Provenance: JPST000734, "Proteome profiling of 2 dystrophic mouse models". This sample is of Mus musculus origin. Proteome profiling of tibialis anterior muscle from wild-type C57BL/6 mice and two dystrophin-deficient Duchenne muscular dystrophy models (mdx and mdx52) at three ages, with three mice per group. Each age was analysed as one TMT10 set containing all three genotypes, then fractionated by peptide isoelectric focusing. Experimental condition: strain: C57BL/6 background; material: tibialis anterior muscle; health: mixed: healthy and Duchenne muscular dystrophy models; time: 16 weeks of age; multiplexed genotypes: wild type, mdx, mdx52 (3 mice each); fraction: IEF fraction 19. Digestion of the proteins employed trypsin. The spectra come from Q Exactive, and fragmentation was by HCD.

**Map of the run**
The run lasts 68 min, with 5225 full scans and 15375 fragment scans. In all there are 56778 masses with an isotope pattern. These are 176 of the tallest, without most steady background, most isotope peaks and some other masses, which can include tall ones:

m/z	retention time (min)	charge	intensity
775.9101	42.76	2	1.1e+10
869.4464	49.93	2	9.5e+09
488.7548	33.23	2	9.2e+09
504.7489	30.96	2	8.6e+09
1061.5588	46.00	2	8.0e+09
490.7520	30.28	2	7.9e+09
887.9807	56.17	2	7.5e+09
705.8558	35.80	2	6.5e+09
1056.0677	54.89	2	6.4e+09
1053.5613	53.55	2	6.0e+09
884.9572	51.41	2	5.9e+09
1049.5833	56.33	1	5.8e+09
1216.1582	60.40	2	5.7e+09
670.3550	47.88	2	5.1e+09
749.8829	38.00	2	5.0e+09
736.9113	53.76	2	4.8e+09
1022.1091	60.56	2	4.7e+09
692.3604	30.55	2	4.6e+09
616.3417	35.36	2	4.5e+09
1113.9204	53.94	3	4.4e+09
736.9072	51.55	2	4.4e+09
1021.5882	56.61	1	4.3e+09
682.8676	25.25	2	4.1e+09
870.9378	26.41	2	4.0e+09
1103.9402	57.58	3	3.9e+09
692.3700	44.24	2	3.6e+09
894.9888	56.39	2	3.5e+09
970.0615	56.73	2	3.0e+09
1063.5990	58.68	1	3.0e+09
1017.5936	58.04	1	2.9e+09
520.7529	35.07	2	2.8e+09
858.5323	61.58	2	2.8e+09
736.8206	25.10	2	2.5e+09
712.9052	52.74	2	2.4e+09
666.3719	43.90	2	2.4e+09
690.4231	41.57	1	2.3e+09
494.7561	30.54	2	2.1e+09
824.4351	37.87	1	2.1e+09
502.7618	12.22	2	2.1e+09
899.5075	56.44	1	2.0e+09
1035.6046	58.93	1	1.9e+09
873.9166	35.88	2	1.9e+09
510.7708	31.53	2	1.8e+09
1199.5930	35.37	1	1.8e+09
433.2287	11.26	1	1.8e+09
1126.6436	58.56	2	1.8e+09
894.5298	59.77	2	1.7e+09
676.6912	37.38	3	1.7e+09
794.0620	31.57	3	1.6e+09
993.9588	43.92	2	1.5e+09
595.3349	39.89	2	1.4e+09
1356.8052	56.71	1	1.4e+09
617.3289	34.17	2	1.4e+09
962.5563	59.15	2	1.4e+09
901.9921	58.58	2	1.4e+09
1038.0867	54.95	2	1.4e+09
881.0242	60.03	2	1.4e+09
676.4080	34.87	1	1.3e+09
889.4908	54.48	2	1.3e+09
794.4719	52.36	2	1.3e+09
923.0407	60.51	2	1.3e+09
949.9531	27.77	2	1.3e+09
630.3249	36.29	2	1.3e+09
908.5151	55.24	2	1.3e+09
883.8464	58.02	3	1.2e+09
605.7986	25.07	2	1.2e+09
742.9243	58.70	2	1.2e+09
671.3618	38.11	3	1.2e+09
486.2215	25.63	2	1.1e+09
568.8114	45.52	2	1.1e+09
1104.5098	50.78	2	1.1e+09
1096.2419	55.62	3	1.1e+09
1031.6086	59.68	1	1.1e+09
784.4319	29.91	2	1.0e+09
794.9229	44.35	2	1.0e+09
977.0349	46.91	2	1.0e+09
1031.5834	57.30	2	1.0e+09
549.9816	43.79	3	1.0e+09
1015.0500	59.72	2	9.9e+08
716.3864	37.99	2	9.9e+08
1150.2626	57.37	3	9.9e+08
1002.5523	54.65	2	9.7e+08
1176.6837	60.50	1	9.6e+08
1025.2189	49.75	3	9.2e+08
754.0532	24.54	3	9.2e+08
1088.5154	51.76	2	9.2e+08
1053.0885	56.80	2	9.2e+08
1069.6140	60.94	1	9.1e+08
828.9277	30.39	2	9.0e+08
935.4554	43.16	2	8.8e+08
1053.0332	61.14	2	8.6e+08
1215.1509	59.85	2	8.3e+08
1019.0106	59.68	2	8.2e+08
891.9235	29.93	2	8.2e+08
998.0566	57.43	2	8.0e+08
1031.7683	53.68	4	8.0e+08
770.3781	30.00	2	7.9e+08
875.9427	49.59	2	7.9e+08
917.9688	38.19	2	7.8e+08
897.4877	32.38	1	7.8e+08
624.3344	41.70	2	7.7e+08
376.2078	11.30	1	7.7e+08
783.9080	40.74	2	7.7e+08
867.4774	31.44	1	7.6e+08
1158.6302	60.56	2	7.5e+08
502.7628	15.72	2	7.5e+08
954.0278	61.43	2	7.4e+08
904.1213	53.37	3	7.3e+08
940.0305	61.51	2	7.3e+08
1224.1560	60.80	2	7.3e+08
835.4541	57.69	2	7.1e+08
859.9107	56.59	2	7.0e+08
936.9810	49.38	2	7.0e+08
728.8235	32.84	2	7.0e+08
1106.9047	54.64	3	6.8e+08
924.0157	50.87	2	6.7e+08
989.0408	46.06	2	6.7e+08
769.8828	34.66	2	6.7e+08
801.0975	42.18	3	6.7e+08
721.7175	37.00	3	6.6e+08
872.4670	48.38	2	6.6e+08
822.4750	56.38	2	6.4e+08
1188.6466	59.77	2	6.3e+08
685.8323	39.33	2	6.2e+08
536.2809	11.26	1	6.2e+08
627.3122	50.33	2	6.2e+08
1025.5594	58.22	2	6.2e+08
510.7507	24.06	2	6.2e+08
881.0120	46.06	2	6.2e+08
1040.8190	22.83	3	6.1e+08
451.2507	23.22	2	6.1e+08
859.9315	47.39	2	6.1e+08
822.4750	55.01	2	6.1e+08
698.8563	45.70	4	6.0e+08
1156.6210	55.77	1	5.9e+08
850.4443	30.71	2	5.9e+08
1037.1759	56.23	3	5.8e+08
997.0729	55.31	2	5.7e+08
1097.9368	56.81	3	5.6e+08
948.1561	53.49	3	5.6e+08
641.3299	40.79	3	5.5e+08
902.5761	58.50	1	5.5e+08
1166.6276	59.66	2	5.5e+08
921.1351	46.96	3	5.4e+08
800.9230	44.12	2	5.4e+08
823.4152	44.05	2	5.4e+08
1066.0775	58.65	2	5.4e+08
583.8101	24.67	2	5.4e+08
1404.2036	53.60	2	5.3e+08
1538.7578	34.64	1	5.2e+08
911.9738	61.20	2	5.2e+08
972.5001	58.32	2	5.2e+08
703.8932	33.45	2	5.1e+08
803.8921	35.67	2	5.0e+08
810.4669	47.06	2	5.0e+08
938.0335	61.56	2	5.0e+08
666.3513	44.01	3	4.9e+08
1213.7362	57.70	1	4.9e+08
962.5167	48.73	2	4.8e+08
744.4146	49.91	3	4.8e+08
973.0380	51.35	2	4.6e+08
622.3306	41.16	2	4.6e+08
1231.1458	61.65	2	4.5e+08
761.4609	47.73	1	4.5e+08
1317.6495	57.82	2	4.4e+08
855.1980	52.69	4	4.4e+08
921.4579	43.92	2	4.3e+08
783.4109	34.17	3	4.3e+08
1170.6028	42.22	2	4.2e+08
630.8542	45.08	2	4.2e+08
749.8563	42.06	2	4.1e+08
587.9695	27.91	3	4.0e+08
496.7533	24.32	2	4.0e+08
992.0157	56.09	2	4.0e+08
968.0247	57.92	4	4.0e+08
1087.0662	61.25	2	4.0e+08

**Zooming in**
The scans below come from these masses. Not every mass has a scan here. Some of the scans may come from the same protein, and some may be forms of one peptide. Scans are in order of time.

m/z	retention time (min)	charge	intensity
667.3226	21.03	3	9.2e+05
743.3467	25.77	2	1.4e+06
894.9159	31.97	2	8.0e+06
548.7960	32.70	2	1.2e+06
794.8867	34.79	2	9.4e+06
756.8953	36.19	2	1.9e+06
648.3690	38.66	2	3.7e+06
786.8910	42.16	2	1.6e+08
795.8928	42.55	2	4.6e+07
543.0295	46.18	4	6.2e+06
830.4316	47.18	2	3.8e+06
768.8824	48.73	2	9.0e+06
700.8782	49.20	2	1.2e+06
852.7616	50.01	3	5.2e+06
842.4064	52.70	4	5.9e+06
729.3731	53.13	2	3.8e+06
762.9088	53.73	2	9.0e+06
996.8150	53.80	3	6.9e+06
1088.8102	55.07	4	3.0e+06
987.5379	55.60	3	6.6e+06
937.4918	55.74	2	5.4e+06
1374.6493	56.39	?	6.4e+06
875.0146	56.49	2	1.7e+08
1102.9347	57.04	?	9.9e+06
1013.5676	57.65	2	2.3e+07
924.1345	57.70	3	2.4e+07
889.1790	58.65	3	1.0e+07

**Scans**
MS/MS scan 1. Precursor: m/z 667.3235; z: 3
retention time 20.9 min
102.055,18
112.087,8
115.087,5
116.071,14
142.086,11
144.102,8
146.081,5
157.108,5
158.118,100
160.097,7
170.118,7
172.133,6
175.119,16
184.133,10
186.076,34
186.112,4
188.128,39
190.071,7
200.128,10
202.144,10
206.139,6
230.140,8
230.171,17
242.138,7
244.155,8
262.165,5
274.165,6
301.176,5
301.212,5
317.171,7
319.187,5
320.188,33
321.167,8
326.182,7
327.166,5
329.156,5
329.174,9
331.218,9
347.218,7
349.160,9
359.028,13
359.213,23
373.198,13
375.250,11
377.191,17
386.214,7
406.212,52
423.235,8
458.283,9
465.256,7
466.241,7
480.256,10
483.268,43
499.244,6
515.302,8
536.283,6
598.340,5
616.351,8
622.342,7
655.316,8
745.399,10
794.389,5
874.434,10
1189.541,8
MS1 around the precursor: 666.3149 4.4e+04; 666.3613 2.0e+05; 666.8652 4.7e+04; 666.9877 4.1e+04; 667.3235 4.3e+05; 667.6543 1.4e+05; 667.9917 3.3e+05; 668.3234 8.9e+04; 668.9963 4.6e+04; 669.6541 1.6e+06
Assignment: [TMT6plex]-EVGTEEEADGDRPPGGR
Posterior probability: 99%
Protein: Immunoglobulin superfamily DCC subclass member 4 (Igdcc4, Q9EQS9)
Labelled peaks: {"102.055": "imm. E", "112.087": "imm. R-NH3", "157.108": "y1-H2O", "175.119": "y1", "230.171": "intact tag", "242.138": "y5 2+", "320.188": "y6 2+", "329.156": "internal GDR", "331.218": "a1", "359.213": "b1", "386.214": "y4", "406.212": "y8 2+", "458.283": "b2", "466.241": "y5-NH3", "483.268": "y5", "499.244": "y10 2+", "515.302": "b3", "598.340": "b4-H2O", "616.351": "b4", "622.342": "y6-NH3", "745.399": "b5", "794.389": "y8-NH3", "874.434": "b6", "1189.541": "b9"}

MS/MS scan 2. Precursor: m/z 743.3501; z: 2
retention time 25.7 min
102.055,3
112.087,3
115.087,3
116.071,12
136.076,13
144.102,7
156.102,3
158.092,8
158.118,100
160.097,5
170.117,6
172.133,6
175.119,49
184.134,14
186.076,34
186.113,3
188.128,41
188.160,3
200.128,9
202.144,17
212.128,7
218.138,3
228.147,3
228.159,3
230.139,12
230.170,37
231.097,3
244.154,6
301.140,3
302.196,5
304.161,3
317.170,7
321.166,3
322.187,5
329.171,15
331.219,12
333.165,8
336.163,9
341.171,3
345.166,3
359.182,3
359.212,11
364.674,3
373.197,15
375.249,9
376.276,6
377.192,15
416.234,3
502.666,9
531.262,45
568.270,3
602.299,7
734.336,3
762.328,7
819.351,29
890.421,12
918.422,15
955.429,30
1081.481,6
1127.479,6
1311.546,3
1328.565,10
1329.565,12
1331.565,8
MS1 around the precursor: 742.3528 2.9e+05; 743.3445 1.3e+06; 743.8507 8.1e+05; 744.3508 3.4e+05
Assignment: [TMT6plex]-EGDAC[Carbamidomethyl]GVYTER
Posterior probability: 99%
Protein: Insulin-like growth factor-binding protein 3 (Igfbp3, P47878)
Labelled peaks: {"102.055": "imm. E", "112.087": "imm. R-NH3", "136.076": "imm. Y", "158.092": "y1-NH3", "175.119": "y1", "230.170": "intact tag", "304.161": "y2", "331.219": "a1", "359.212": "b1", "416.234": "b2", "531.262": "b3", "568.270": "y4", "602.299": "b4", "734.336": "prec-H2O 2+", "762.328": "b5", "819.351": "b6", "890.421": "a7", "918.422": "b7", "955.429": "y8", "1081.481": "b8", "1127.479": "y10"}

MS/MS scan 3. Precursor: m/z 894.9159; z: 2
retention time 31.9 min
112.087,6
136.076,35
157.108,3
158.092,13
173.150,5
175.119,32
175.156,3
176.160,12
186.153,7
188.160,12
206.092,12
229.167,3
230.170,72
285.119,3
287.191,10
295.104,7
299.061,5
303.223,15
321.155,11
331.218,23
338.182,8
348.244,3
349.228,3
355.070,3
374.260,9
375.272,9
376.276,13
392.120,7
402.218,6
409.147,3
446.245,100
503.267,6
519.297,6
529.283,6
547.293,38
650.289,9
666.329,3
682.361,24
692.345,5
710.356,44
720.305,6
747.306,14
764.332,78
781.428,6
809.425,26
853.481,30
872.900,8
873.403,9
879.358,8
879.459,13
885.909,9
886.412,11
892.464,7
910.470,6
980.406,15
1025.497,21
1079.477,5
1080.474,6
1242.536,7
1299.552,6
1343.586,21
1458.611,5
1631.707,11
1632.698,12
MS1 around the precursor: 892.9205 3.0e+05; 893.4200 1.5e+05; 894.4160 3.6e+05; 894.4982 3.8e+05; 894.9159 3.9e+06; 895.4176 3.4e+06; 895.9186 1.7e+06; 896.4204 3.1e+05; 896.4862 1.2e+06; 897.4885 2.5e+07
Assignment: [TMT6plex]-TDTYVTDNGD[Dehydrated]GTYR
Posterior probability: 80%
Other possibilities: [TMT6plex]-TDTYVTDNGDGT[Dehydrated]YR (10%)
Protein: Filamin-C (Flnc, Q8VHX6)
Labelled peaks for the first candidate: {"112.087": "imm. R-NH3", "136.076": "imm. Y", "157.108": "y1-H2O", "158.092": "y1-NH3", "175.119": "y1", "230.170": "intact tag", "303.223": "a1", "321.155": "y2-NH3", "331.218": "b1", "338.182": "y2", "446.245": "b2", "519.297": "a3", "529.283": "b3-H2O", "547.293": "b3", "650.289": "y6", "682.361": "a4", "692.345": "b4-H2O", "710.356": "b4", "747.306": "y7-NH3", "764.332": "y7", "781.428": "a5", "809.425": "b5", "879.358": "y8", "885.909": "prec-H2O 2+", "886.412": "prec-H2O 2+ isotope", "892.464": "b6-H2O", "910.470": "b6", "980.406": "y9", "1025.497": "b7", "1079.477": "y10", "1080.474": "y10 isotope", "1242.536": "y11", "1343.586": "y12", "1458.611": "y13"}

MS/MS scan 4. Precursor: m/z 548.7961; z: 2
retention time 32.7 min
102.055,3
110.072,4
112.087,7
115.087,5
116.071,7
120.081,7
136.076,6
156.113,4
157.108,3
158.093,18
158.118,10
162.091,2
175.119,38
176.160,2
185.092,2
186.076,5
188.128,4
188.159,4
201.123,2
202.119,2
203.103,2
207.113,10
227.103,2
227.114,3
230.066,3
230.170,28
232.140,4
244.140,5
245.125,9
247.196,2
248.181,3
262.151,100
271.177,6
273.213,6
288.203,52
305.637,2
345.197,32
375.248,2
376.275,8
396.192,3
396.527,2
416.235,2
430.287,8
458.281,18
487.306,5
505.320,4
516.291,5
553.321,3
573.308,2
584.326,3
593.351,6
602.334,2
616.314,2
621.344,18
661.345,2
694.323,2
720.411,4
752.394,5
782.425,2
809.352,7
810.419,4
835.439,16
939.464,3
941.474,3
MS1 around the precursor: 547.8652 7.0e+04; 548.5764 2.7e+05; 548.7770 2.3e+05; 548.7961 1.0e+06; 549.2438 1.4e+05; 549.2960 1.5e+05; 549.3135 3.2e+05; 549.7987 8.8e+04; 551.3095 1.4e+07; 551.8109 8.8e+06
Assignment: [TMT6plex]-DLYVDSR
Posterior probability: 95%
Protein: Uncharacterized protein KIAA0232 (Kiaa0232, Q80U59)
Labelled peaks: {"112.087": "imm. R-NH3", "136.076": "imm. Y", "157.108": "y1-H2O", "158.093": "y1-NH3", "175.119": "y1", "230.170": "intact tag", "244.140": "y2-H2O", "245.125": "y2-NH3", "262.151": "y2", "345.197": "b1", "430.287": "a2", "458.281": "b2", "593.351": "a3", "621.344": "b3", "720.411": "b4", "752.394": "y6", "835.439": "b5"}

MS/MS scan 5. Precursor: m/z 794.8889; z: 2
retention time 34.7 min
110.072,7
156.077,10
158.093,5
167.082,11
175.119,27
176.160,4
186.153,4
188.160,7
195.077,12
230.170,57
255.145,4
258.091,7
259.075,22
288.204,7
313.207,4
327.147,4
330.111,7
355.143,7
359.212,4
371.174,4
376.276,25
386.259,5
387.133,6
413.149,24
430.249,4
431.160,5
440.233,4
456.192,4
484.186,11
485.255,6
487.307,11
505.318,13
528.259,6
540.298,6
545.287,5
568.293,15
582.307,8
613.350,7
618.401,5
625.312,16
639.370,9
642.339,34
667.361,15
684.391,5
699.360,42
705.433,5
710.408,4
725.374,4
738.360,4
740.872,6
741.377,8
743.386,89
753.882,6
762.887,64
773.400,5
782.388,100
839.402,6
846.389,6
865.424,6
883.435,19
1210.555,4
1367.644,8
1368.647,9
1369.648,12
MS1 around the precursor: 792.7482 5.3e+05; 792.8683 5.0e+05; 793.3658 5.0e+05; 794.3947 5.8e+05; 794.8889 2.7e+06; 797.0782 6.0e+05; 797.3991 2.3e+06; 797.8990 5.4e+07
Assignment: [TMT6plex]-M[Oxidation]D[Dehydrated]GTVDTPPC[Carbamidomethyl]LR
Posterior probability: 20%
Other possibilities: [TMT6plex]-M[Oxidation]DGTVD[Dehydrated]TPPC[Carbamidomethyl]LR (20%)
Protein: Ryanodine receptor 1 (Ryr1, E9PZQ0), if the peptide is right
Labelled peaks for the first candidate: {"158.093": "y1-NH3", "175.119": "y1", "230.170": "intact tag", "288.204": "y2", "355.143": "internal PPC[Carbamidomethyl]", "371.174": "internal PC[Carbamidomethyl]L", "456.192": "internal TPPC[Carbamidomethyl]", "528.259": "y4-NH3", "545.287": "y4", "568.293": "b4-CH4SO", "625.312": "y5-NH3", "642.339": "y5", "667.361": "b5-CH4SO", "725.374": "y6-H2O", "743.386": "y6", "762.887": "prec-CH4SO 2+", "782.388": "b6-CH4SO", "846.389": "b6", "883.435": "b7-CH4SO"}

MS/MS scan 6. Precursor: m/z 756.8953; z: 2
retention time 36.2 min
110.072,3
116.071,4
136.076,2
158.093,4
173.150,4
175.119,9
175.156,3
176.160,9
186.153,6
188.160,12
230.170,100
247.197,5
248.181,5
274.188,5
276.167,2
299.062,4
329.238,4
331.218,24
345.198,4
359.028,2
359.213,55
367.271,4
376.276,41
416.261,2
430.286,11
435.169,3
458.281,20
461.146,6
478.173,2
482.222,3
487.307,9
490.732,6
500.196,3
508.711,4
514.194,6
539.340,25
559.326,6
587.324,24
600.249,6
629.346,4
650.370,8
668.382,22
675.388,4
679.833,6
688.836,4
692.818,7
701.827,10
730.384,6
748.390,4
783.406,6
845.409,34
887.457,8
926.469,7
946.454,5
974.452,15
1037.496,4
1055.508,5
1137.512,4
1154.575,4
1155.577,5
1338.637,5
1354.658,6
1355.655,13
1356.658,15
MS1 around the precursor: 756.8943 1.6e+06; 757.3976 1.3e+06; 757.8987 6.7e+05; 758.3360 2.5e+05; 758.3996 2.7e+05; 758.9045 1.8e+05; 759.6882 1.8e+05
Assignment: [TMT6plex]-EVEE[Methyl]DEYK[TMT6plex]
Posterior probability: 90%
Protein: Endoplasmin (Hsp90b1, P08113)
Labelled peaks: {"136.076": "imm. Y", "230.170": "intact tag", "331.218": "a1", "359.213": "b1", "376.276": "y1", "430.286": "a2", "458.281": "b2", "539.340": "y2", "559.326": "a3", "587.324": "b3", "650.370": "y3-H2O", "668.382": "y3", "730.384": "b4", "783.406": "y4", "845.409": "b5", "926.469": "y5", "946.454": "a6", "974.452": "b6", "1037.496": "y6-H2O", "1055.508": "y6", "1137.512": "b7", "1154.575": "y7", "1155.577": "y7 isotope"}

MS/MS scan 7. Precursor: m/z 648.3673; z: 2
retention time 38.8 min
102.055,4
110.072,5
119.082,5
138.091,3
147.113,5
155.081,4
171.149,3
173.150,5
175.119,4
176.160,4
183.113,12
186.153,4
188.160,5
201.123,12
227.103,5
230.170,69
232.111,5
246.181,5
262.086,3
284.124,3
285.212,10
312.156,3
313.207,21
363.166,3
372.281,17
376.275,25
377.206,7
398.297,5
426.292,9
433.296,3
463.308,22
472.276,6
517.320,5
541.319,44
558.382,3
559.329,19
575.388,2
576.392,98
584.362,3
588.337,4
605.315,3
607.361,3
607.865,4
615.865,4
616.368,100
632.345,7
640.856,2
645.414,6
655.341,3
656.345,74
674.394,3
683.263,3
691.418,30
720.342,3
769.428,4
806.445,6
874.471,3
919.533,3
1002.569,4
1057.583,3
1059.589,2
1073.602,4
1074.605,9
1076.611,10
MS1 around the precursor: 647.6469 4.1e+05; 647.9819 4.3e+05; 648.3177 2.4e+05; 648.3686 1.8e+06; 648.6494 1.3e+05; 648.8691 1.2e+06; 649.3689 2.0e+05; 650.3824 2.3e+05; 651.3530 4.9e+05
Assignment: [TMT6plex]-M[Oxidation]IDDLSK[TMT6plex]
Posterior probability: 99%
Protein: Ryanodine receptor 1 (Ryr1, E9PZQ0)
Labelled peaks: {"230.170": "intact tag", "376.275": "y1", "377.206": "b1", "426.292": "b2-CH4SO", "463.308": "y2", "472.276": "b2-H2O", "541.319": "b3-CH4SO", "558.382": "y3-H2O", "576.392": "y3", "605.315": "b3", "616.368": "prec-CH4SO 2+", "656.345": "b4-CH4SO", "674.394": "y4-NH3", "691.418": "y4", "720.342": "b4", "769.428": "b5-CH4SO", "806.445": "y5", "919.533": "y6"}

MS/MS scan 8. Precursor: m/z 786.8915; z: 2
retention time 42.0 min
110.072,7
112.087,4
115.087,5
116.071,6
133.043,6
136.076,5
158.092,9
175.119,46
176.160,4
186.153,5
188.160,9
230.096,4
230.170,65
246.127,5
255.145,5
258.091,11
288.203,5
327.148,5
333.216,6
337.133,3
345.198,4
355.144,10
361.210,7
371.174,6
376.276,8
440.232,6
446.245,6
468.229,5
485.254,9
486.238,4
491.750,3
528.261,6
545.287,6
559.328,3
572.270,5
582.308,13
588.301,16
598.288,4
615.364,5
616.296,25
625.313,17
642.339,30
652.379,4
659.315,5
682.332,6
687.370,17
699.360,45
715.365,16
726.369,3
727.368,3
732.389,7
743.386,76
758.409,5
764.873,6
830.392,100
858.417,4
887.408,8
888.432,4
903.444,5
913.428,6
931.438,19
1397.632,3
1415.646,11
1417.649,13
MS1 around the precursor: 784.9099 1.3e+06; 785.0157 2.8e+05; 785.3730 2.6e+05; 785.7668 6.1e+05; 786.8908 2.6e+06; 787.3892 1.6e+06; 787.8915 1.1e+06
Assignment: [TMT6plex]-MD[Dehydrated]GTVDTPPC[Carbamidomethyl]LR
Posterior probability: 80%
Other possibilities: [TMT6plex]-MDGT[Dehydrated]VDTPPC[Carbamidomethyl]LR (10%)
Protein: Ryanodine receptor 1 (Ryr1, E9PZQ0)
Labelled peaks for the first candidate: {"112.087": "imm. R-NH3", "133.043": "imm. C(cam)", "158.092": "y1-NH3", "175.119": "y1", "230.096": "internal PC[Carbamidomethyl]-CO", "230.170": "intact tag", "258.091": "internal PC[Carbamidomethyl]", "288.203": "y2", "333.216": "a1", "355.144": "internal PPC[Carbamidomethyl]", "361.210": "b1", "371.174": "internal PC[Carbamidomethyl]L", "468.229": "internal PPC[Carbamidomethyl]L", "528.261": "y4-NH3", "545.287": "y4", "588.301": "a4", "598.288": "b4-H2O", "616.296": "b4", "625.313": "y5-NH3", "642.339": "y5", "687.370": "a5", "715.365": "b5", "743.386": "y6", "830.392": "b6", "858.417": "y7", "903.444": "a7", "913.428": "b7-H2O", "931.438": "b7"}

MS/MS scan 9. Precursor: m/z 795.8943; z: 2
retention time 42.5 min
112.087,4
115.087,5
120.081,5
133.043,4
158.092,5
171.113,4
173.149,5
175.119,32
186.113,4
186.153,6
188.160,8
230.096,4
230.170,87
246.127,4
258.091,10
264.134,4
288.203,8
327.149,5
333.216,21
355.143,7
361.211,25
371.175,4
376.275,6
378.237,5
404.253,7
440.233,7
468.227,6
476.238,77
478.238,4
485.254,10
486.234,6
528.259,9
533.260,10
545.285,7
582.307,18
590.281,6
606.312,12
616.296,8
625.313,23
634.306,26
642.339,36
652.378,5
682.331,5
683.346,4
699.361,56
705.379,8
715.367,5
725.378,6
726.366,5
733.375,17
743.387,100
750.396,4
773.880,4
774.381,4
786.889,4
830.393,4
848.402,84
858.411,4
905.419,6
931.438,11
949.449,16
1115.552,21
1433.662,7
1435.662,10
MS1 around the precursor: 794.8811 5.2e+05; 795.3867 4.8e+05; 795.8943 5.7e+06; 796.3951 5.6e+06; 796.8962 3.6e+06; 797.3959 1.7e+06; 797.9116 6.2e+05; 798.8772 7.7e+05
Assignment: [TMT6plex]-MDGTVDTPPC[Carbamidomethyl]LR
Posterior probability: 99%
Protein: Ryanodine receptor 1 (Ryr1, E9PZQ0)
Labelled peaks: {"112.087": "imm. R-NH3", "133.043": "imm. C(cam)", "158.092": "y1-NH3", "175.119": "y1", "230.096": "internal PC[Carbamidomethyl]-CO", "230.170": "intact tag", "258.091": "internal PC[Carbamidomethyl]", "288.203": "y2", "333.216": "a1", "355.143": "internal PPC[Carbamidomethyl]", "361.211": "b1", "371.175": "internal PC[Carbamidomethyl]L", "468.227": "internal PPC[Carbamidomethyl]L", "476.238": "b2", "528.259": "y4-NH3", "533.260": "b3", "545.285": "y4", "606.312": "a4", "616.296": "b4-H2O", "625.313": "y5-NH3", "634.306": "b4", "642.339": "y5", "705.379": "a5", "715.367": "b5-H2O", "725.378": "y6-H2O", "726.366": "y6-NH3", "733.375": "b5", "743.387": "y6", "786.889": "prec-H2O 2+", "830.393": "b6-H2O", "848.402": "b6", "858.411": "y7", "931.438": "b7-H2O", "949.449": "b7", "1115.552": "y10"}

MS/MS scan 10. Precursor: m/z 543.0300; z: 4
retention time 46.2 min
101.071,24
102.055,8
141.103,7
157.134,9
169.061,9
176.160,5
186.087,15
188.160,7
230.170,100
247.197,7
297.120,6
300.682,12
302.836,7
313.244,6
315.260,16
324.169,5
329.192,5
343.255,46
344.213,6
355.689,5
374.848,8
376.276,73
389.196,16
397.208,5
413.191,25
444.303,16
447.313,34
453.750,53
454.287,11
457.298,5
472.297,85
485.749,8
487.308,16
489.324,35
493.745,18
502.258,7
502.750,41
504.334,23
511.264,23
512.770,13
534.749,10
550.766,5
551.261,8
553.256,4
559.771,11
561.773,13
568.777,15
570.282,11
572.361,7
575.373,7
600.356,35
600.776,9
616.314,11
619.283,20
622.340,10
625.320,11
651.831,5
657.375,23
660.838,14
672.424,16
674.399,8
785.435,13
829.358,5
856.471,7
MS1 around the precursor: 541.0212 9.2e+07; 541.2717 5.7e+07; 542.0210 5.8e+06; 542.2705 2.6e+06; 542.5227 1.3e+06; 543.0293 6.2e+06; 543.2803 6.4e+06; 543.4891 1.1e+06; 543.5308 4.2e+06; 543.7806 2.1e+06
Assignment: [TMT6plex]-LEQGQAIDDLM[Oxidation]PAQK[TMT6plex] with a calcium ion in place of two protons (+37.947 Da); the site is not settled
Posterior probability: 90%
Protein: Creatine kinase B-type (Ckb, Q04447)
Labelled peaks: {"101.071": "imm. Q", "102.055": "imm. E", "230.170": "intact tag", "315.260": "a1", "343.255": "b1", "376.276": "y1", "444.303": "a2", "454.287": "b2-H2O", "472.297": "b2", "487.308": "y2-NH3", "504.334": "y2", "568.777": "y8-CH4SO 2+", "572.361": "a3", "575.373": "y3", "600.356": "b3", "600.776": "y8 2+", "657.375": "b4", "672.424": "y4", "785.435": "b5", "856.471": "b6"}

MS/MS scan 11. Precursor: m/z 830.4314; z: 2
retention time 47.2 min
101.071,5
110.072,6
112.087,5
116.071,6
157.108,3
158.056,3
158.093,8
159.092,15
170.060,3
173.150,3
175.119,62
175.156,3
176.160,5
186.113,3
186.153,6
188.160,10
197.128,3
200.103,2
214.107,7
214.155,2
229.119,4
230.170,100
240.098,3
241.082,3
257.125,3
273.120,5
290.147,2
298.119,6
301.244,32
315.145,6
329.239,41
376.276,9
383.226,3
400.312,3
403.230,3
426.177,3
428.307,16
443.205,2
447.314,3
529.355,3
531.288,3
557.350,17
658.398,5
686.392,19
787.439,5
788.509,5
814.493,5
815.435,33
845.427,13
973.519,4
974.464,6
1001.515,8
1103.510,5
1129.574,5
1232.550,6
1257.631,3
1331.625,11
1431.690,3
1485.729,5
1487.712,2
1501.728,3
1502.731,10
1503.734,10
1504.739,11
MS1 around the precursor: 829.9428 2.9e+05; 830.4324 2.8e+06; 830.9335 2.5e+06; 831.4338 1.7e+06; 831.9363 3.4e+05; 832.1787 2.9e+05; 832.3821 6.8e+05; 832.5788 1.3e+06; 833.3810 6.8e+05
Assignment: [TMT6plex]-VVEEEWQQIDR
Posterior probability: 99%
Protein: Lamina-associated polypeptide 2, isoforms alpha/zeta (Tmpo, Q61033)
Labelled peaks: {"101.071": "imm. Q", "112.087": "imm. R-NH3", "157.108": "y1-H2O", "158.093": "y1-NH3", "159.092": "imm. W", "175.119": "y1", "229.119": "internal VE", "230.170": "intact tag", "257.125": "internal QQ", "273.120": "y2-NH3", "290.147": "y2", "301.244": "a1", "315.145": "internal WQ", "329.239": "b1", "400.312": "a2", "403.230": "y3", "428.307": "b2", "443.205": "internal WQQ", "529.355": "a3", "531.288": "y4", "557.350": "b3", "658.398": "a4", "686.392": "b4", "787.439": "a5", "815.435": "b5", "845.427": "y6", "973.519": "a6", "974.464": "y7", "1001.515": "b6", "1103.510": "y8", "1129.574": "b7", "1232.550": "y9", "1257.631": "b8", "1331.625": "y10", "1485.729": "b10"}

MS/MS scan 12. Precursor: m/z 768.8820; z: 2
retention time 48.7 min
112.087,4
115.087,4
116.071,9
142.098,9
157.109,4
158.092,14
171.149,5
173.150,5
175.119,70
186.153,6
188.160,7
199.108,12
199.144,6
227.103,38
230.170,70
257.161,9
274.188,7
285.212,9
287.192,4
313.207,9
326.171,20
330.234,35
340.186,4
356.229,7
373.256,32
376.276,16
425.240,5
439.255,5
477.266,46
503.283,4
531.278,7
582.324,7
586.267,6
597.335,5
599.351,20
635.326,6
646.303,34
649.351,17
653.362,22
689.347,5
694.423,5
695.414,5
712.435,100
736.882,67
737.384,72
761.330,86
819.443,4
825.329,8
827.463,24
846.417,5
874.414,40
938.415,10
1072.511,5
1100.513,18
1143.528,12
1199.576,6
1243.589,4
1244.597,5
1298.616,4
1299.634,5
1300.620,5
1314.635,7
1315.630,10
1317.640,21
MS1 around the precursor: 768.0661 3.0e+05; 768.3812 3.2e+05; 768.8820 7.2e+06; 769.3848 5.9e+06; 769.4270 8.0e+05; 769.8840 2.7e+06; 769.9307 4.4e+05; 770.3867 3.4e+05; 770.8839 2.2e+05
Assignment: [TMT6plex]-M[Oxidation]W[Dioxidation]DDLPEVVR
Posterior probability: 90%
Protein: D-beta-hydroxybutyrate dehydrogenase, mitochondrial (Bdh1, Q80XN0)
Labelled peaks: {"112.087": "imm. R-NH3", "157.109": "y1-H2O", "158.092": "y1-NH3", "175.119": "y1", "230.170": "intact tag", "257.161": "y2-NH3", "274.188": "y2", "326.171": "internal DLP", "340.186": "internal LPE", "356.229": "y3-NH3", "373.256": "y3", "425.240": "internal PEVV", "439.255": "internal LPEV", "531.278": "b2-CH4SO", "582.324": "y5-NH3", "599.351": "y5", "646.303": "b3-CH4SO", "694.423": "y6-H2O", "695.414": "y6-NH3", "712.435": "y6", "736.882": "prec-CH4SO 2+", "737.384": "prec-CH4SO 2+ isotope", "761.330": "b4-CH4SO", "825.329": "b4", "827.463": "y7", "874.414": "b5-CH4SO", "938.415": "b5", "1100.513": "b7-CH4SO", "1143.528": "y9-NH3", "1199.576": "b8-CH4SO"}

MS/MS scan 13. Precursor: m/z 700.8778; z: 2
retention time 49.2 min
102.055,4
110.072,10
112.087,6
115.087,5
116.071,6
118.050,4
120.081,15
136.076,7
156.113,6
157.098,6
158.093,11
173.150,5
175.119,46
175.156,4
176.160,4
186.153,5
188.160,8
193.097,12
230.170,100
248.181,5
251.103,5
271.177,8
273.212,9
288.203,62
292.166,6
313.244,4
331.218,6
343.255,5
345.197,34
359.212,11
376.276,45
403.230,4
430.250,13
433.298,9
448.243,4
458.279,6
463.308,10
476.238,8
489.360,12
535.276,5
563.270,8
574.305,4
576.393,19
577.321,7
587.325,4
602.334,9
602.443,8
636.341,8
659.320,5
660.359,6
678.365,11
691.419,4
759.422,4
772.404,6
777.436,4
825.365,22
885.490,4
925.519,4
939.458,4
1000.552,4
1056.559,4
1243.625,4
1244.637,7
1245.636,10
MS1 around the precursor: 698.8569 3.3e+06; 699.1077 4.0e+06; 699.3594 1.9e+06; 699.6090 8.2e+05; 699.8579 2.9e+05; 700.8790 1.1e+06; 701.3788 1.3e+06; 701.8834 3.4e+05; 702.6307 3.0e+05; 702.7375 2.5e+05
Assignment: [TMT6plex]-DMSFDLSK[TMT6plex]
Posterior probability: 99%
Protein: Ryanodine receptor 1 (Ryr1, E9PZQ0)
Labelled peaks: {"120.081": "imm. F", "230.170": "intact tag", "345.197": "b1", "376.276": "y1", "448.243": "a2", "463.308": "y2", "476.238": "b2", "535.276": "a3", "563.270": "b3", "576.393": "y3", "691.419": "y4", "825.365": "b5", "925.519": "y6", "1056.559": "y7"}

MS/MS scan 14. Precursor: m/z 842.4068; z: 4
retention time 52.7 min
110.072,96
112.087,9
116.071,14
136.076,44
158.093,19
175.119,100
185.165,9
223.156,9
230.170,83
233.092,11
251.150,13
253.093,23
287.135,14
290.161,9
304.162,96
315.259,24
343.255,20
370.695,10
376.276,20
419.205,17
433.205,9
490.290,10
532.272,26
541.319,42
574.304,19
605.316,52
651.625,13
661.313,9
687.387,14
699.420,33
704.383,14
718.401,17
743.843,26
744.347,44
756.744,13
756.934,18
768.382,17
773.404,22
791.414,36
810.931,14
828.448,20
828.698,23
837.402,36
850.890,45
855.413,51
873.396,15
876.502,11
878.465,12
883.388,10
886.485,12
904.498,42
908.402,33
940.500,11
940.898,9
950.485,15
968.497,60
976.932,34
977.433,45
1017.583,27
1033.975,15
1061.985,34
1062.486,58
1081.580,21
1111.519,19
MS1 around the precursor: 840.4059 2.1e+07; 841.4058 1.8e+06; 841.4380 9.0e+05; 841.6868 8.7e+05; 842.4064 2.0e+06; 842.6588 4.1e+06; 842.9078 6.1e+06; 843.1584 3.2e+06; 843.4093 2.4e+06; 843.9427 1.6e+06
Assignment: [TMT6plex]-IM[Oxidation]DYSLLVGIHDVDRAEQEEM[Oxidation]EVEER
Posterior probability: 90%
Protein: Phosphatidylinositol 5-phosphate 4-kinase type-2 beta (Pip4k2b, Q80XI4)
Labelled peaks: {"110.072": "imm. H", "112.087": "imm. R-NH3", "136.076": "imm. Y", "158.093": "y1-NH3", "175.119": "y1", "223.156": "internal IH-CO", "230.170": "intact tag", "251.150": "internal IH", "253.093": "internal HD", "287.135": "y2-NH3", "304.162": "y2", "315.259": "a1", "343.255": "b1", "433.205": "y3", "490.290": "b2", "532.272": "y4", "541.319": "b3-CH4SO", "605.316": "b3", "661.313": "y5", "704.383": "b4-CH4SO", "768.382": "b4", "791.414": "b5-CH4SO", "837.402": "b5-H2O", "855.413": "b5", "873.396": "y7-CH4SO", "904.498": "b6-CH4SO", "940.500": "a6", "950.485": "b6-H2O", "968.497": "b6", "1017.583": "b7-CH4SO", "1081.580": "b7"}

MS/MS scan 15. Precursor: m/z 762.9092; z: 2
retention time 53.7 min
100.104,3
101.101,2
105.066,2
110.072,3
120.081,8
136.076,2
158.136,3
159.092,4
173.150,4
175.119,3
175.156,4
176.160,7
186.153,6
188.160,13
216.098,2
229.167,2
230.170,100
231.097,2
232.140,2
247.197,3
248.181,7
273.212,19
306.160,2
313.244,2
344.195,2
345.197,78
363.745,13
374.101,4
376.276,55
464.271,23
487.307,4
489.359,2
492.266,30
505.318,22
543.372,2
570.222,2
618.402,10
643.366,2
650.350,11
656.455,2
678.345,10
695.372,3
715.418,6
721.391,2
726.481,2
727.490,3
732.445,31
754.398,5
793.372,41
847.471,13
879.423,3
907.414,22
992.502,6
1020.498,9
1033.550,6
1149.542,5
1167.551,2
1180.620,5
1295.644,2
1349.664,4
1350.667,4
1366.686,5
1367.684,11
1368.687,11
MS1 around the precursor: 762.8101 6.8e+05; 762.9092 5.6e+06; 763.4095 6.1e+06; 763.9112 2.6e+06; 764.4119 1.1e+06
Assignment: [TMT6plex]-DFWDNLEK[TMT6plex]
Posterior probability: 99%
Protein: Apolipoprotein A-I (Apoa1, Q00623)
Labelled peaks: {"120.081": "imm. F", "159.092": "imm. W", "230.170": "intact tag", "345.197": "b1", "376.276": "y1", "464.271": "a2", "487.307": "y2-H2O", "492.266": "b2", "505.318": "y2", "618.402": "y3", "650.350": "a3", "678.345": "b3", "715.418": "y4-NH3", "732.445": "y4", "754.398": "prec-NH3 2+", "793.372": "b4", "847.471": "y5", "879.423": "a5", "907.414": "b5", "992.502": "a6", "1020.498": "b6", "1033.550": "y6", "1149.542": "b7", "1180.620": "y7"}

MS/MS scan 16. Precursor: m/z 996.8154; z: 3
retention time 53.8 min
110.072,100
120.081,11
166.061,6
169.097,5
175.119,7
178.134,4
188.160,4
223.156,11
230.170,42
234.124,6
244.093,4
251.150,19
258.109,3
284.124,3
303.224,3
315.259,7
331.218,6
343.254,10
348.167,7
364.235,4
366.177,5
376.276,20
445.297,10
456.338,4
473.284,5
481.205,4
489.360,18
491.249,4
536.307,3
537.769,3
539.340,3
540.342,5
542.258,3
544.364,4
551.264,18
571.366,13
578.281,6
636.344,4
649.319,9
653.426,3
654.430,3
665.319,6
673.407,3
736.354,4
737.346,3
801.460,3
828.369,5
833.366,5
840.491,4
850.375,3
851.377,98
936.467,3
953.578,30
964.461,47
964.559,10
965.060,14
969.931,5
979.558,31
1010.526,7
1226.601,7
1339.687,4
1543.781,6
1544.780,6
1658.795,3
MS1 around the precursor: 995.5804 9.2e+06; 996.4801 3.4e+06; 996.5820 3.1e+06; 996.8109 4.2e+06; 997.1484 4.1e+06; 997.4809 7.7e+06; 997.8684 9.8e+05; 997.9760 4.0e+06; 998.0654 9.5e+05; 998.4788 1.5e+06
Assignment: [TMT6plex]-TC[Carbamidomethyl]SASDIHIDN[Deamidated]GFLSESSSIYALNR via the M+1 peak
Posterior probability: 90%
Protein: Complement factor H (Cfh, P06909)
Labelled peaks: {"110.072": "imm. H", "120.081": "imm. F", "175.119": "y1", "223.156": "internal IH-CO", "230.170": "intact tag", "251.150": "internal IH", "303.224": "a1", "331.218": "b1", "364.235": "internal IHI", "366.177": "internal DIH", "473.284": "y4", "481.205": "internal HIDN[Deamidated]", "491.249": "b2", "542.258": "b8-H2O 2+", "551.264": "b8 2+", "578.281": "b3", "636.344": "y5", "649.319": "b4", "665.319": "b10 2+", "736.354": "b5", "833.366": "b6-H2O", "851.377": "b6", "936.467": "a7", "964.461": "b7", "1010.526": "y9", "1226.601": "y11", "1339.687": "y12", "1543.781": "y14", "1544.780": "y14 isotope", "1658.795": "y15"}

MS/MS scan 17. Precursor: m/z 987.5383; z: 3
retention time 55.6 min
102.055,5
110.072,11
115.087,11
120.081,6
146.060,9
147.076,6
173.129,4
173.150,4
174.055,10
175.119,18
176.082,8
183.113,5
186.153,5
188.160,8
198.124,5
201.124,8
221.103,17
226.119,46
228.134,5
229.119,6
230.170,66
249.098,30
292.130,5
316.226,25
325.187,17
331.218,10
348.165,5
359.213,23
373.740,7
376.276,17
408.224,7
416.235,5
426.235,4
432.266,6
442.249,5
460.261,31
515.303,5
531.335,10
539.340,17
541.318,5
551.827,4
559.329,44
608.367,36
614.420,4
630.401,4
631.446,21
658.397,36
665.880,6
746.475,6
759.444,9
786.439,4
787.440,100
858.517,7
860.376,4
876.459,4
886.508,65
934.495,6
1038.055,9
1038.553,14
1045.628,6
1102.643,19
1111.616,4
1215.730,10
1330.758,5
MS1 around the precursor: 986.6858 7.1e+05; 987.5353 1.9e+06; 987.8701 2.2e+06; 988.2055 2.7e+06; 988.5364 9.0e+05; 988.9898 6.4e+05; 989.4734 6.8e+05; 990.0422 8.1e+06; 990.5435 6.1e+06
Assignment: [TMT6plex]-ETVVEVPQVTW[Trp->Kynurenin]EDIGGLEDVK[TMT6plex]R
Posterior probability: 85%
Protein: Transitional endoplasmic reticulum ATPase (Vcp, Q01853)
Labelled peaks: {"102.055": "imm. E", "173.129": "internal TV-CO", "175.119": "y1", "183.113": "internal TV-H2O", "198.124": "internal PQ-CO", "201.124": "internal TV", "226.119": "internal PQ", "228.134": "internal QV", "229.119": "internal VE", "230.170": "intact tag", "292.130": "internal TW[Trp->Kynurenin]", "316.226": "y3 2+", "325.187": "internal VPQ", "331.218": "a1", "359.213": "b1", "373.740": "y4 2+", "426.235": "internal PQVT", "432.266": "a2", "442.249": "b2-H2O", "460.261": "b2", "531.335": "a3", "541.318": "b3-H2O", "551.827": "y8 2+", "559.329": "b3", "608.367": "y9 2+", "614.420": "y3-NH3", "630.401": "a4", "631.446": "y3", "658.397": "b4", "665.880": "y10 2+", "746.475": "y4", "759.444": "a5", "787.440": "b5", "858.517": "a6", "886.508": "b6", "1038.055": "y16 2+", "1038.553": "y16 2+ isotope", "1045.628": "y7", "1102.643": "y8", "1111.616": "b8", "1215.730": "y9", "1330.758": "y10"}

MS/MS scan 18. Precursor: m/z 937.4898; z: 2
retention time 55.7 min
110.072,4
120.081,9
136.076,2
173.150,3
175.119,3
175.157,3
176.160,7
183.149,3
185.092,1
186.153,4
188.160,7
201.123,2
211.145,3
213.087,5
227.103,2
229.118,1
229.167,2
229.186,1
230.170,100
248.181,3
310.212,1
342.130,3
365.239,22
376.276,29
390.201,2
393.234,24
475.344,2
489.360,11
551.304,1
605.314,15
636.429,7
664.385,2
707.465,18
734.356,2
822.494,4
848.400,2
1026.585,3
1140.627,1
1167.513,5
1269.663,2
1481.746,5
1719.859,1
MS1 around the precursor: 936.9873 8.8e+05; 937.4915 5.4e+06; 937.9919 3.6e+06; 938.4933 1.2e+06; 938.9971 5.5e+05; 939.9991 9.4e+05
Assignment: [TMT6plex]-YPDENGFDAFLK[TMT6plex]
Posterior probability: 99%
Protein: Nardilysin (Nrdc, Q8BHG1)
Labelled peaks: {"120.081": "imm. F", "136.076": "imm. Y", "185.092": "internal PD-CO", "213.087": "internal PD", "230.170": "intact tag", "342.130": "internal PDE", "365.239": "a1", "376.276": "y1", "393.234": "b1", "489.360": "y2", "605.314": "b3", "636.429": "y3", "707.465": "y4", "734.356": "b4", "822.494": "y5", "848.400": "b5", "1026.585": "y7", "1140.627": "y8", "1167.513": "b8", "1269.663": "y9", "1481.746": "y11"}

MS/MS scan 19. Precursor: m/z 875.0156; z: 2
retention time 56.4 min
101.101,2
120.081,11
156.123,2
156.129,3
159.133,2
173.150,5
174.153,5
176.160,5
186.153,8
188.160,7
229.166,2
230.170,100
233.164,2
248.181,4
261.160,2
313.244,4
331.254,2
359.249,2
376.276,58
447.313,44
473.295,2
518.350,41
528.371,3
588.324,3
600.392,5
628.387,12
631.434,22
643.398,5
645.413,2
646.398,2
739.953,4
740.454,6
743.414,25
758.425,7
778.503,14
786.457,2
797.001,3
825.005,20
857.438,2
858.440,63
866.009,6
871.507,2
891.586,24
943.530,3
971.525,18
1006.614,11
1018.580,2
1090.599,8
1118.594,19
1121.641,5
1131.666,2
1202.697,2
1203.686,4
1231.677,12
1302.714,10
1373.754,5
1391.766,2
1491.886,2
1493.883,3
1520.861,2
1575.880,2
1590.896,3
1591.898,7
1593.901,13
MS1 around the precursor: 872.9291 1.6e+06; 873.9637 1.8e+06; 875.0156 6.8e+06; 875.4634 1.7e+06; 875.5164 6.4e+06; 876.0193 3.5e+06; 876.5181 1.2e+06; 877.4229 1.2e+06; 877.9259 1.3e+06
Assignment: [TMT6plex]-GLK[Succinyl]DDLFLAAK[TMT6plex]
Posterior probability: 90%
Protein: Histone-lysine N-methyltransferase Smyd1 (Smyd1, P97443)
Labelled peaks: {"120.081": "imm. F", "230.170": "intact tag", "233.164": "internal LF-CO", "261.160": "internal LF", "359.249": "y1-NH3", "376.276": "y1", "447.313": "y2", "518.350": "y3", "600.392": "a3", "628.387": "b3", "631.434": "y4", "743.414": "b4", "778.503": "y5", "858.440": "b5", "866.009": "prec-H2O 2+", "891.586": "y6", "943.530": "a6", "971.525": "b6", "1006.614": "y7", "1090.599": "a7", "1118.594": "b7", "1121.641": "y8", "1203.686": "a8", "1231.677": "b8", "1302.714": "b9", "1373.754": "b10"}

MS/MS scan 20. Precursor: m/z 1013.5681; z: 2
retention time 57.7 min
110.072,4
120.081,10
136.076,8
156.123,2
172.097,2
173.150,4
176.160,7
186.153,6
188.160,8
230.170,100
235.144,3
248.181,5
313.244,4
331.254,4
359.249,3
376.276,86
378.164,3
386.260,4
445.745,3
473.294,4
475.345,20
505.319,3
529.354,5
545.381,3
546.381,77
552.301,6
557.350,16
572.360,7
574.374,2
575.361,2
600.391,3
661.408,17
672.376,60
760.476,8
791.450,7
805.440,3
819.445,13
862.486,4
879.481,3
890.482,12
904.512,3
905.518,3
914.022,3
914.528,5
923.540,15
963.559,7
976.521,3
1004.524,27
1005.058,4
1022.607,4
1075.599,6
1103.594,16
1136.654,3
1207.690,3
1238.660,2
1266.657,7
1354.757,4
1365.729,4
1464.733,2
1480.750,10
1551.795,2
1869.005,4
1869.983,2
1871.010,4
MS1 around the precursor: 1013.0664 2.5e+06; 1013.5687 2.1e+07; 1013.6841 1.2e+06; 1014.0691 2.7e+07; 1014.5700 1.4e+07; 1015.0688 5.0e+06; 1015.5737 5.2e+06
Assignment: [TMT6plex]-VK[Succinyl]DFANVYVDAVK[TMT6plex]
Posterior probability: 90%
Protein: Apolipoprotein A-I (Apoa1, Q00623)
Labelled peaks: {"120.081": "imm. F", "136.076": "imm. Y", "230.170": "intact tag", "359.249": "y1-NH3", "376.276": "y1", "378.164": "internal YVD", "475.345": "y2", "529.354": "a2", "546.381": "y3", "552.301": "b7 2+", "557.350": "b2", "661.408": "y4", "672.376": "b3", "760.476": "y5", "791.450": "a4", "819.445": "b4", "862.486": "a5", "890.482": "b5", "923.540": "y6", "1004.524": "b6", "1005.058": "prec-NH3 2+", "1022.607": "y7", "1075.599": "a7", "1103.594": "b7", "1136.654": "y8", "1207.690": "y9", "1238.660": "a8", "1266.657": "b8", "1354.757": "y10", "1365.729": "b9", "1480.750": "b10", "1551.795": "b11"}

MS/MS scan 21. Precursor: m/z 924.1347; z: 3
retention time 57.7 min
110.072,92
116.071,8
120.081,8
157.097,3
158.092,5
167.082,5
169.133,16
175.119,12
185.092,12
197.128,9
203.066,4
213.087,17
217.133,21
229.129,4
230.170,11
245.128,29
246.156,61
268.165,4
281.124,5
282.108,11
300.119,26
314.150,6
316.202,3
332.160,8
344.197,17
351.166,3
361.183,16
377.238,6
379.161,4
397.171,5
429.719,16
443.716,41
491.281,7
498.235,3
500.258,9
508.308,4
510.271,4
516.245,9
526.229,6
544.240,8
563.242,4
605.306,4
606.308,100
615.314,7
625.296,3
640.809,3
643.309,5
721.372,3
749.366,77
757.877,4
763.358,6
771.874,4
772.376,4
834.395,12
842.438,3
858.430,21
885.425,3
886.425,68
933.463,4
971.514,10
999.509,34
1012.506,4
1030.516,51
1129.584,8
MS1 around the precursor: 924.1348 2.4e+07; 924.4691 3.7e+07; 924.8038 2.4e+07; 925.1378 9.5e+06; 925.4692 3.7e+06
Assignment: [TMT6plex]-FNDE[Methyl]HIPDSPFVVPVASLSDDAR
Posterior probability: 90%
Protein: Filamin-C (Flnc, Q8VHX6)
Labelled peaks: {"110.072": "imm. H", "120.081": "imm. F", "157.097": "internal SP-CO", "158.092": "y1-NH3", "167.082": "internal SP-H2O", "169.133": "internal VP-CO", "175.119": "y1", "185.092": "internal SP", "197.128": "internal VP", "203.066": "internal DS", "213.087": "internal PD", "217.133": "internal PF-CO", "229.129": "y2-NH3", "230.170": "intact tag", "245.128": "internal PF", "246.156": "y2", "268.165": "internal PVA", "281.124": "internal E[Methyl]H", "282.108": "internal PDS-H2O", "300.119": "internal PDS", "314.150": "internal SPF-H2O", "332.160": "internal SPF", "344.197": "internal PFV", "361.183": "y3", "377.238": "b1", "397.171": "internal PDSP", "443.716": "b5 2+", "491.281": "b2", "500.258": "b6 2+", "544.240": "internal PDSPF", "563.242": "y5", "606.308": "b3", "640.809": "b9-H2O 2+", "643.309": "internal PDSPFV", "721.372": "a4", "749.366": "b4", "763.358": "y7", "771.874": "b11 2+", "772.376": "b11 2+ isotope", "834.395": "y8", "858.430": "a5", "886.425": "b5", "933.463": "y9", "971.514": "a6", "999.509": "b6", "1012.506": "y10-H2O", "1030.516": "y10", "1129.584": "y11"}

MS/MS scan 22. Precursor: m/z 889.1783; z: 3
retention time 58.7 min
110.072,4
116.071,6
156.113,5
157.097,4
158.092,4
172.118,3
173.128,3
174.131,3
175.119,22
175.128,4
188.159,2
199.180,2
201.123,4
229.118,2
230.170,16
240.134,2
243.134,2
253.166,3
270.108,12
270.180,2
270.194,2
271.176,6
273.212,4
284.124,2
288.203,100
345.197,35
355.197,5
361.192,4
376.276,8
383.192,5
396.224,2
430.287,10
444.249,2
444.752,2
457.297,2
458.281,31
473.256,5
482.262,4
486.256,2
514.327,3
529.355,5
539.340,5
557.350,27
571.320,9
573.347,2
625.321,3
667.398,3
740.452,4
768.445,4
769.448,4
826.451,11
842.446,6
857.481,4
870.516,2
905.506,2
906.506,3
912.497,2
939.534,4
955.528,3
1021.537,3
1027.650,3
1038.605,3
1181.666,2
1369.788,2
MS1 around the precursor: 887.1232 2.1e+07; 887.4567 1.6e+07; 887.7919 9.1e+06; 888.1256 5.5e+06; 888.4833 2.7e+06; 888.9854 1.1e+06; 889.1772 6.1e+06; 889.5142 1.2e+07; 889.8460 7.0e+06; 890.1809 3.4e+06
Assignment: [TMT6plex]-DIVP[Oxidation]GDIVEIAVGDK[TMT6plex]VPADIR
Posterior probability: 25%
Protein: Sarcoplasmic/endoplasmic reticulum calcium ATPase 2 (Atp2a2, O55143), if the peptide is right
Labelled peaks: {"157.097": "internal VG", "158.092": "y1-NH3", "175.119": "y1", "201.123": "internal DI-CO", "229.118": "internal DI", "230.170": "intact tag", "243.134": "internal EI", "270.194": "y2-H2O", "271.176": "y2-NH3", "284.124": "internal PAD", "288.203": "y2", "345.197": "b1", "383.192": "internal VPAD", "430.287": "a2", "458.281": "b2", "514.327": "y7 2+", "529.355": "a3", "539.340": "b3-H2O", "557.350": "b3", "571.320": "y5", "842.446": "b6", "955.528": "b7", "1027.650": "y7", "1369.788": "y11"}

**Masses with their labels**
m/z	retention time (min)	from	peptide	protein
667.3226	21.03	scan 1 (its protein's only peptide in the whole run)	[TMT6plex]-EVGTEEEADGDRPPGGR	Igdcc4 (rests on one peptide)
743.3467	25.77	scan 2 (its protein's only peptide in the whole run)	[TMT6plex]-EGDAC[Carbamidomethyl]GVYTER	Igfbp3 (rests on one peptide)
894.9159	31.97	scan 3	[TMT6plex]-TDTYVTDNGD[Dehydrated]GTYR (site uncertain)	Flnc
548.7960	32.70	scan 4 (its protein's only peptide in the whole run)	[TMT6plex]-DLYVDSR	Kiaa0232 (rests on one peptide)
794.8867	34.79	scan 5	[TMT6plex]-M[Oxidation]D[Dehydrated]GTVDTPPC[Carbamidomethyl]LR (only a guess)	Ryr1, if the peptide is right
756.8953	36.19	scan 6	[TMT6plex]-EVEE[Methyl]DEYK[TMT6plex]	Hsp90b1
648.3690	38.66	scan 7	[TMT6plex]-M[Oxidation]IDDLSK[TMT6plex]	Ryr1
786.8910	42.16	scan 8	[TMT6plex]-MD[Dehydrated]GTVDTPPC[Carbamidomethyl]LR (site uncertain)	Ryr1
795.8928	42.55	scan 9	[TMT6plex]-MDGTVDTPPC[Carbamidomethyl]LR	Ryr1
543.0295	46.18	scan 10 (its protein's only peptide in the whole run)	[TMT6plex]-LEQGQAIDDLM[Oxidation]PAQK[TMT6plex] and a calcium ion in place of two protons (+37.947 Da), position not fixed by the fragments	Ckb (rests on one peptide)
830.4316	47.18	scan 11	[TMT6plex]-VVEEEWQQIDR	Tmpo
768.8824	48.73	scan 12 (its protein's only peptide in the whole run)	[TMT6plex]-M[Oxidation]W[Dioxidation]DDLPEVVR	Bdh1 (rests on one peptide)
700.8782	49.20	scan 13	[TMT6plex]-DMSFDLSK[TMT6plex]	Ryr1
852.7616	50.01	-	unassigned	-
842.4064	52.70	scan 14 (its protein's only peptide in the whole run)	[TMT6plex]-IM[Oxidation]DYSLLVGIHDVDRAEQEEM[Oxidation]EVEER	Pip4k2b (rests on one peptide)
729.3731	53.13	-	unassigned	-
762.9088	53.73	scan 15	[TMT6plex]-DFWDNLEK[TMT6plex]	Apoa1
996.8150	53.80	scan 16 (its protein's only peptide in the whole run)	[TMT6plex]-TC[Carbamidomethyl]SASDIHIDN[Deamidated]GFLSESSSIYALNR via the M+1 peak	Cfh (rests on one peptide)
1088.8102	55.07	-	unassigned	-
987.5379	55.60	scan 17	[TMT6plex]-ETVVEVPQVTW[Trp->Kynurenin]EDIGGLEDVK[TMT6plex]R	Vcp
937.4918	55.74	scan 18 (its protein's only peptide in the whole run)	[TMT6plex]-YPDENGFDAFLK[TMT6plex]	Nrdc (rests on one peptide)
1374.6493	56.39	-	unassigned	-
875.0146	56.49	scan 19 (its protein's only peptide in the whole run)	[TMT6plex]-GLK[Succinyl]DDLFLAAK[TMT6plex]	Smyd1 (rests on one peptide)
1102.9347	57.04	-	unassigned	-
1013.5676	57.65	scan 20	[TMT6plex]-VK[Succinyl]DFANVYVDAVK[TMT6plex]	Apoa1
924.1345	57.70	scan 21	[TMT6plex]-FNDE[Methyl]HIPDSPFVVPVASLSDDAR	Flnc
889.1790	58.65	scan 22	[TMT6plex]-DIVP[Oxidation]GDIVEIAVGDK[TMT6plex]VPADIR (only a guess)	Atp2a2, if the peptide is right

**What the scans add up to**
- Scans 3 and 21: 2 peptides of Filamin-C (Flnc, Q8VHX6). These scans cover residues 1301-1314 and 2388-2410 of its 2726 residues.
- Scans 7, 8, 9 and 13: 3 peptides of Ryanodine receptor 1 (Ryr1, E9PZQ0). These scans cover residues 1261-1272, 1462-1469 and 3674-3680 of its 5035 residues. Scan 5 may belong here too.
- Scans 15 and 20: 2 peptides of Apolipoprotein A-I (Apoa1, Q00623). These scans cover residues 34-46 and 93-100 of its 264 residues.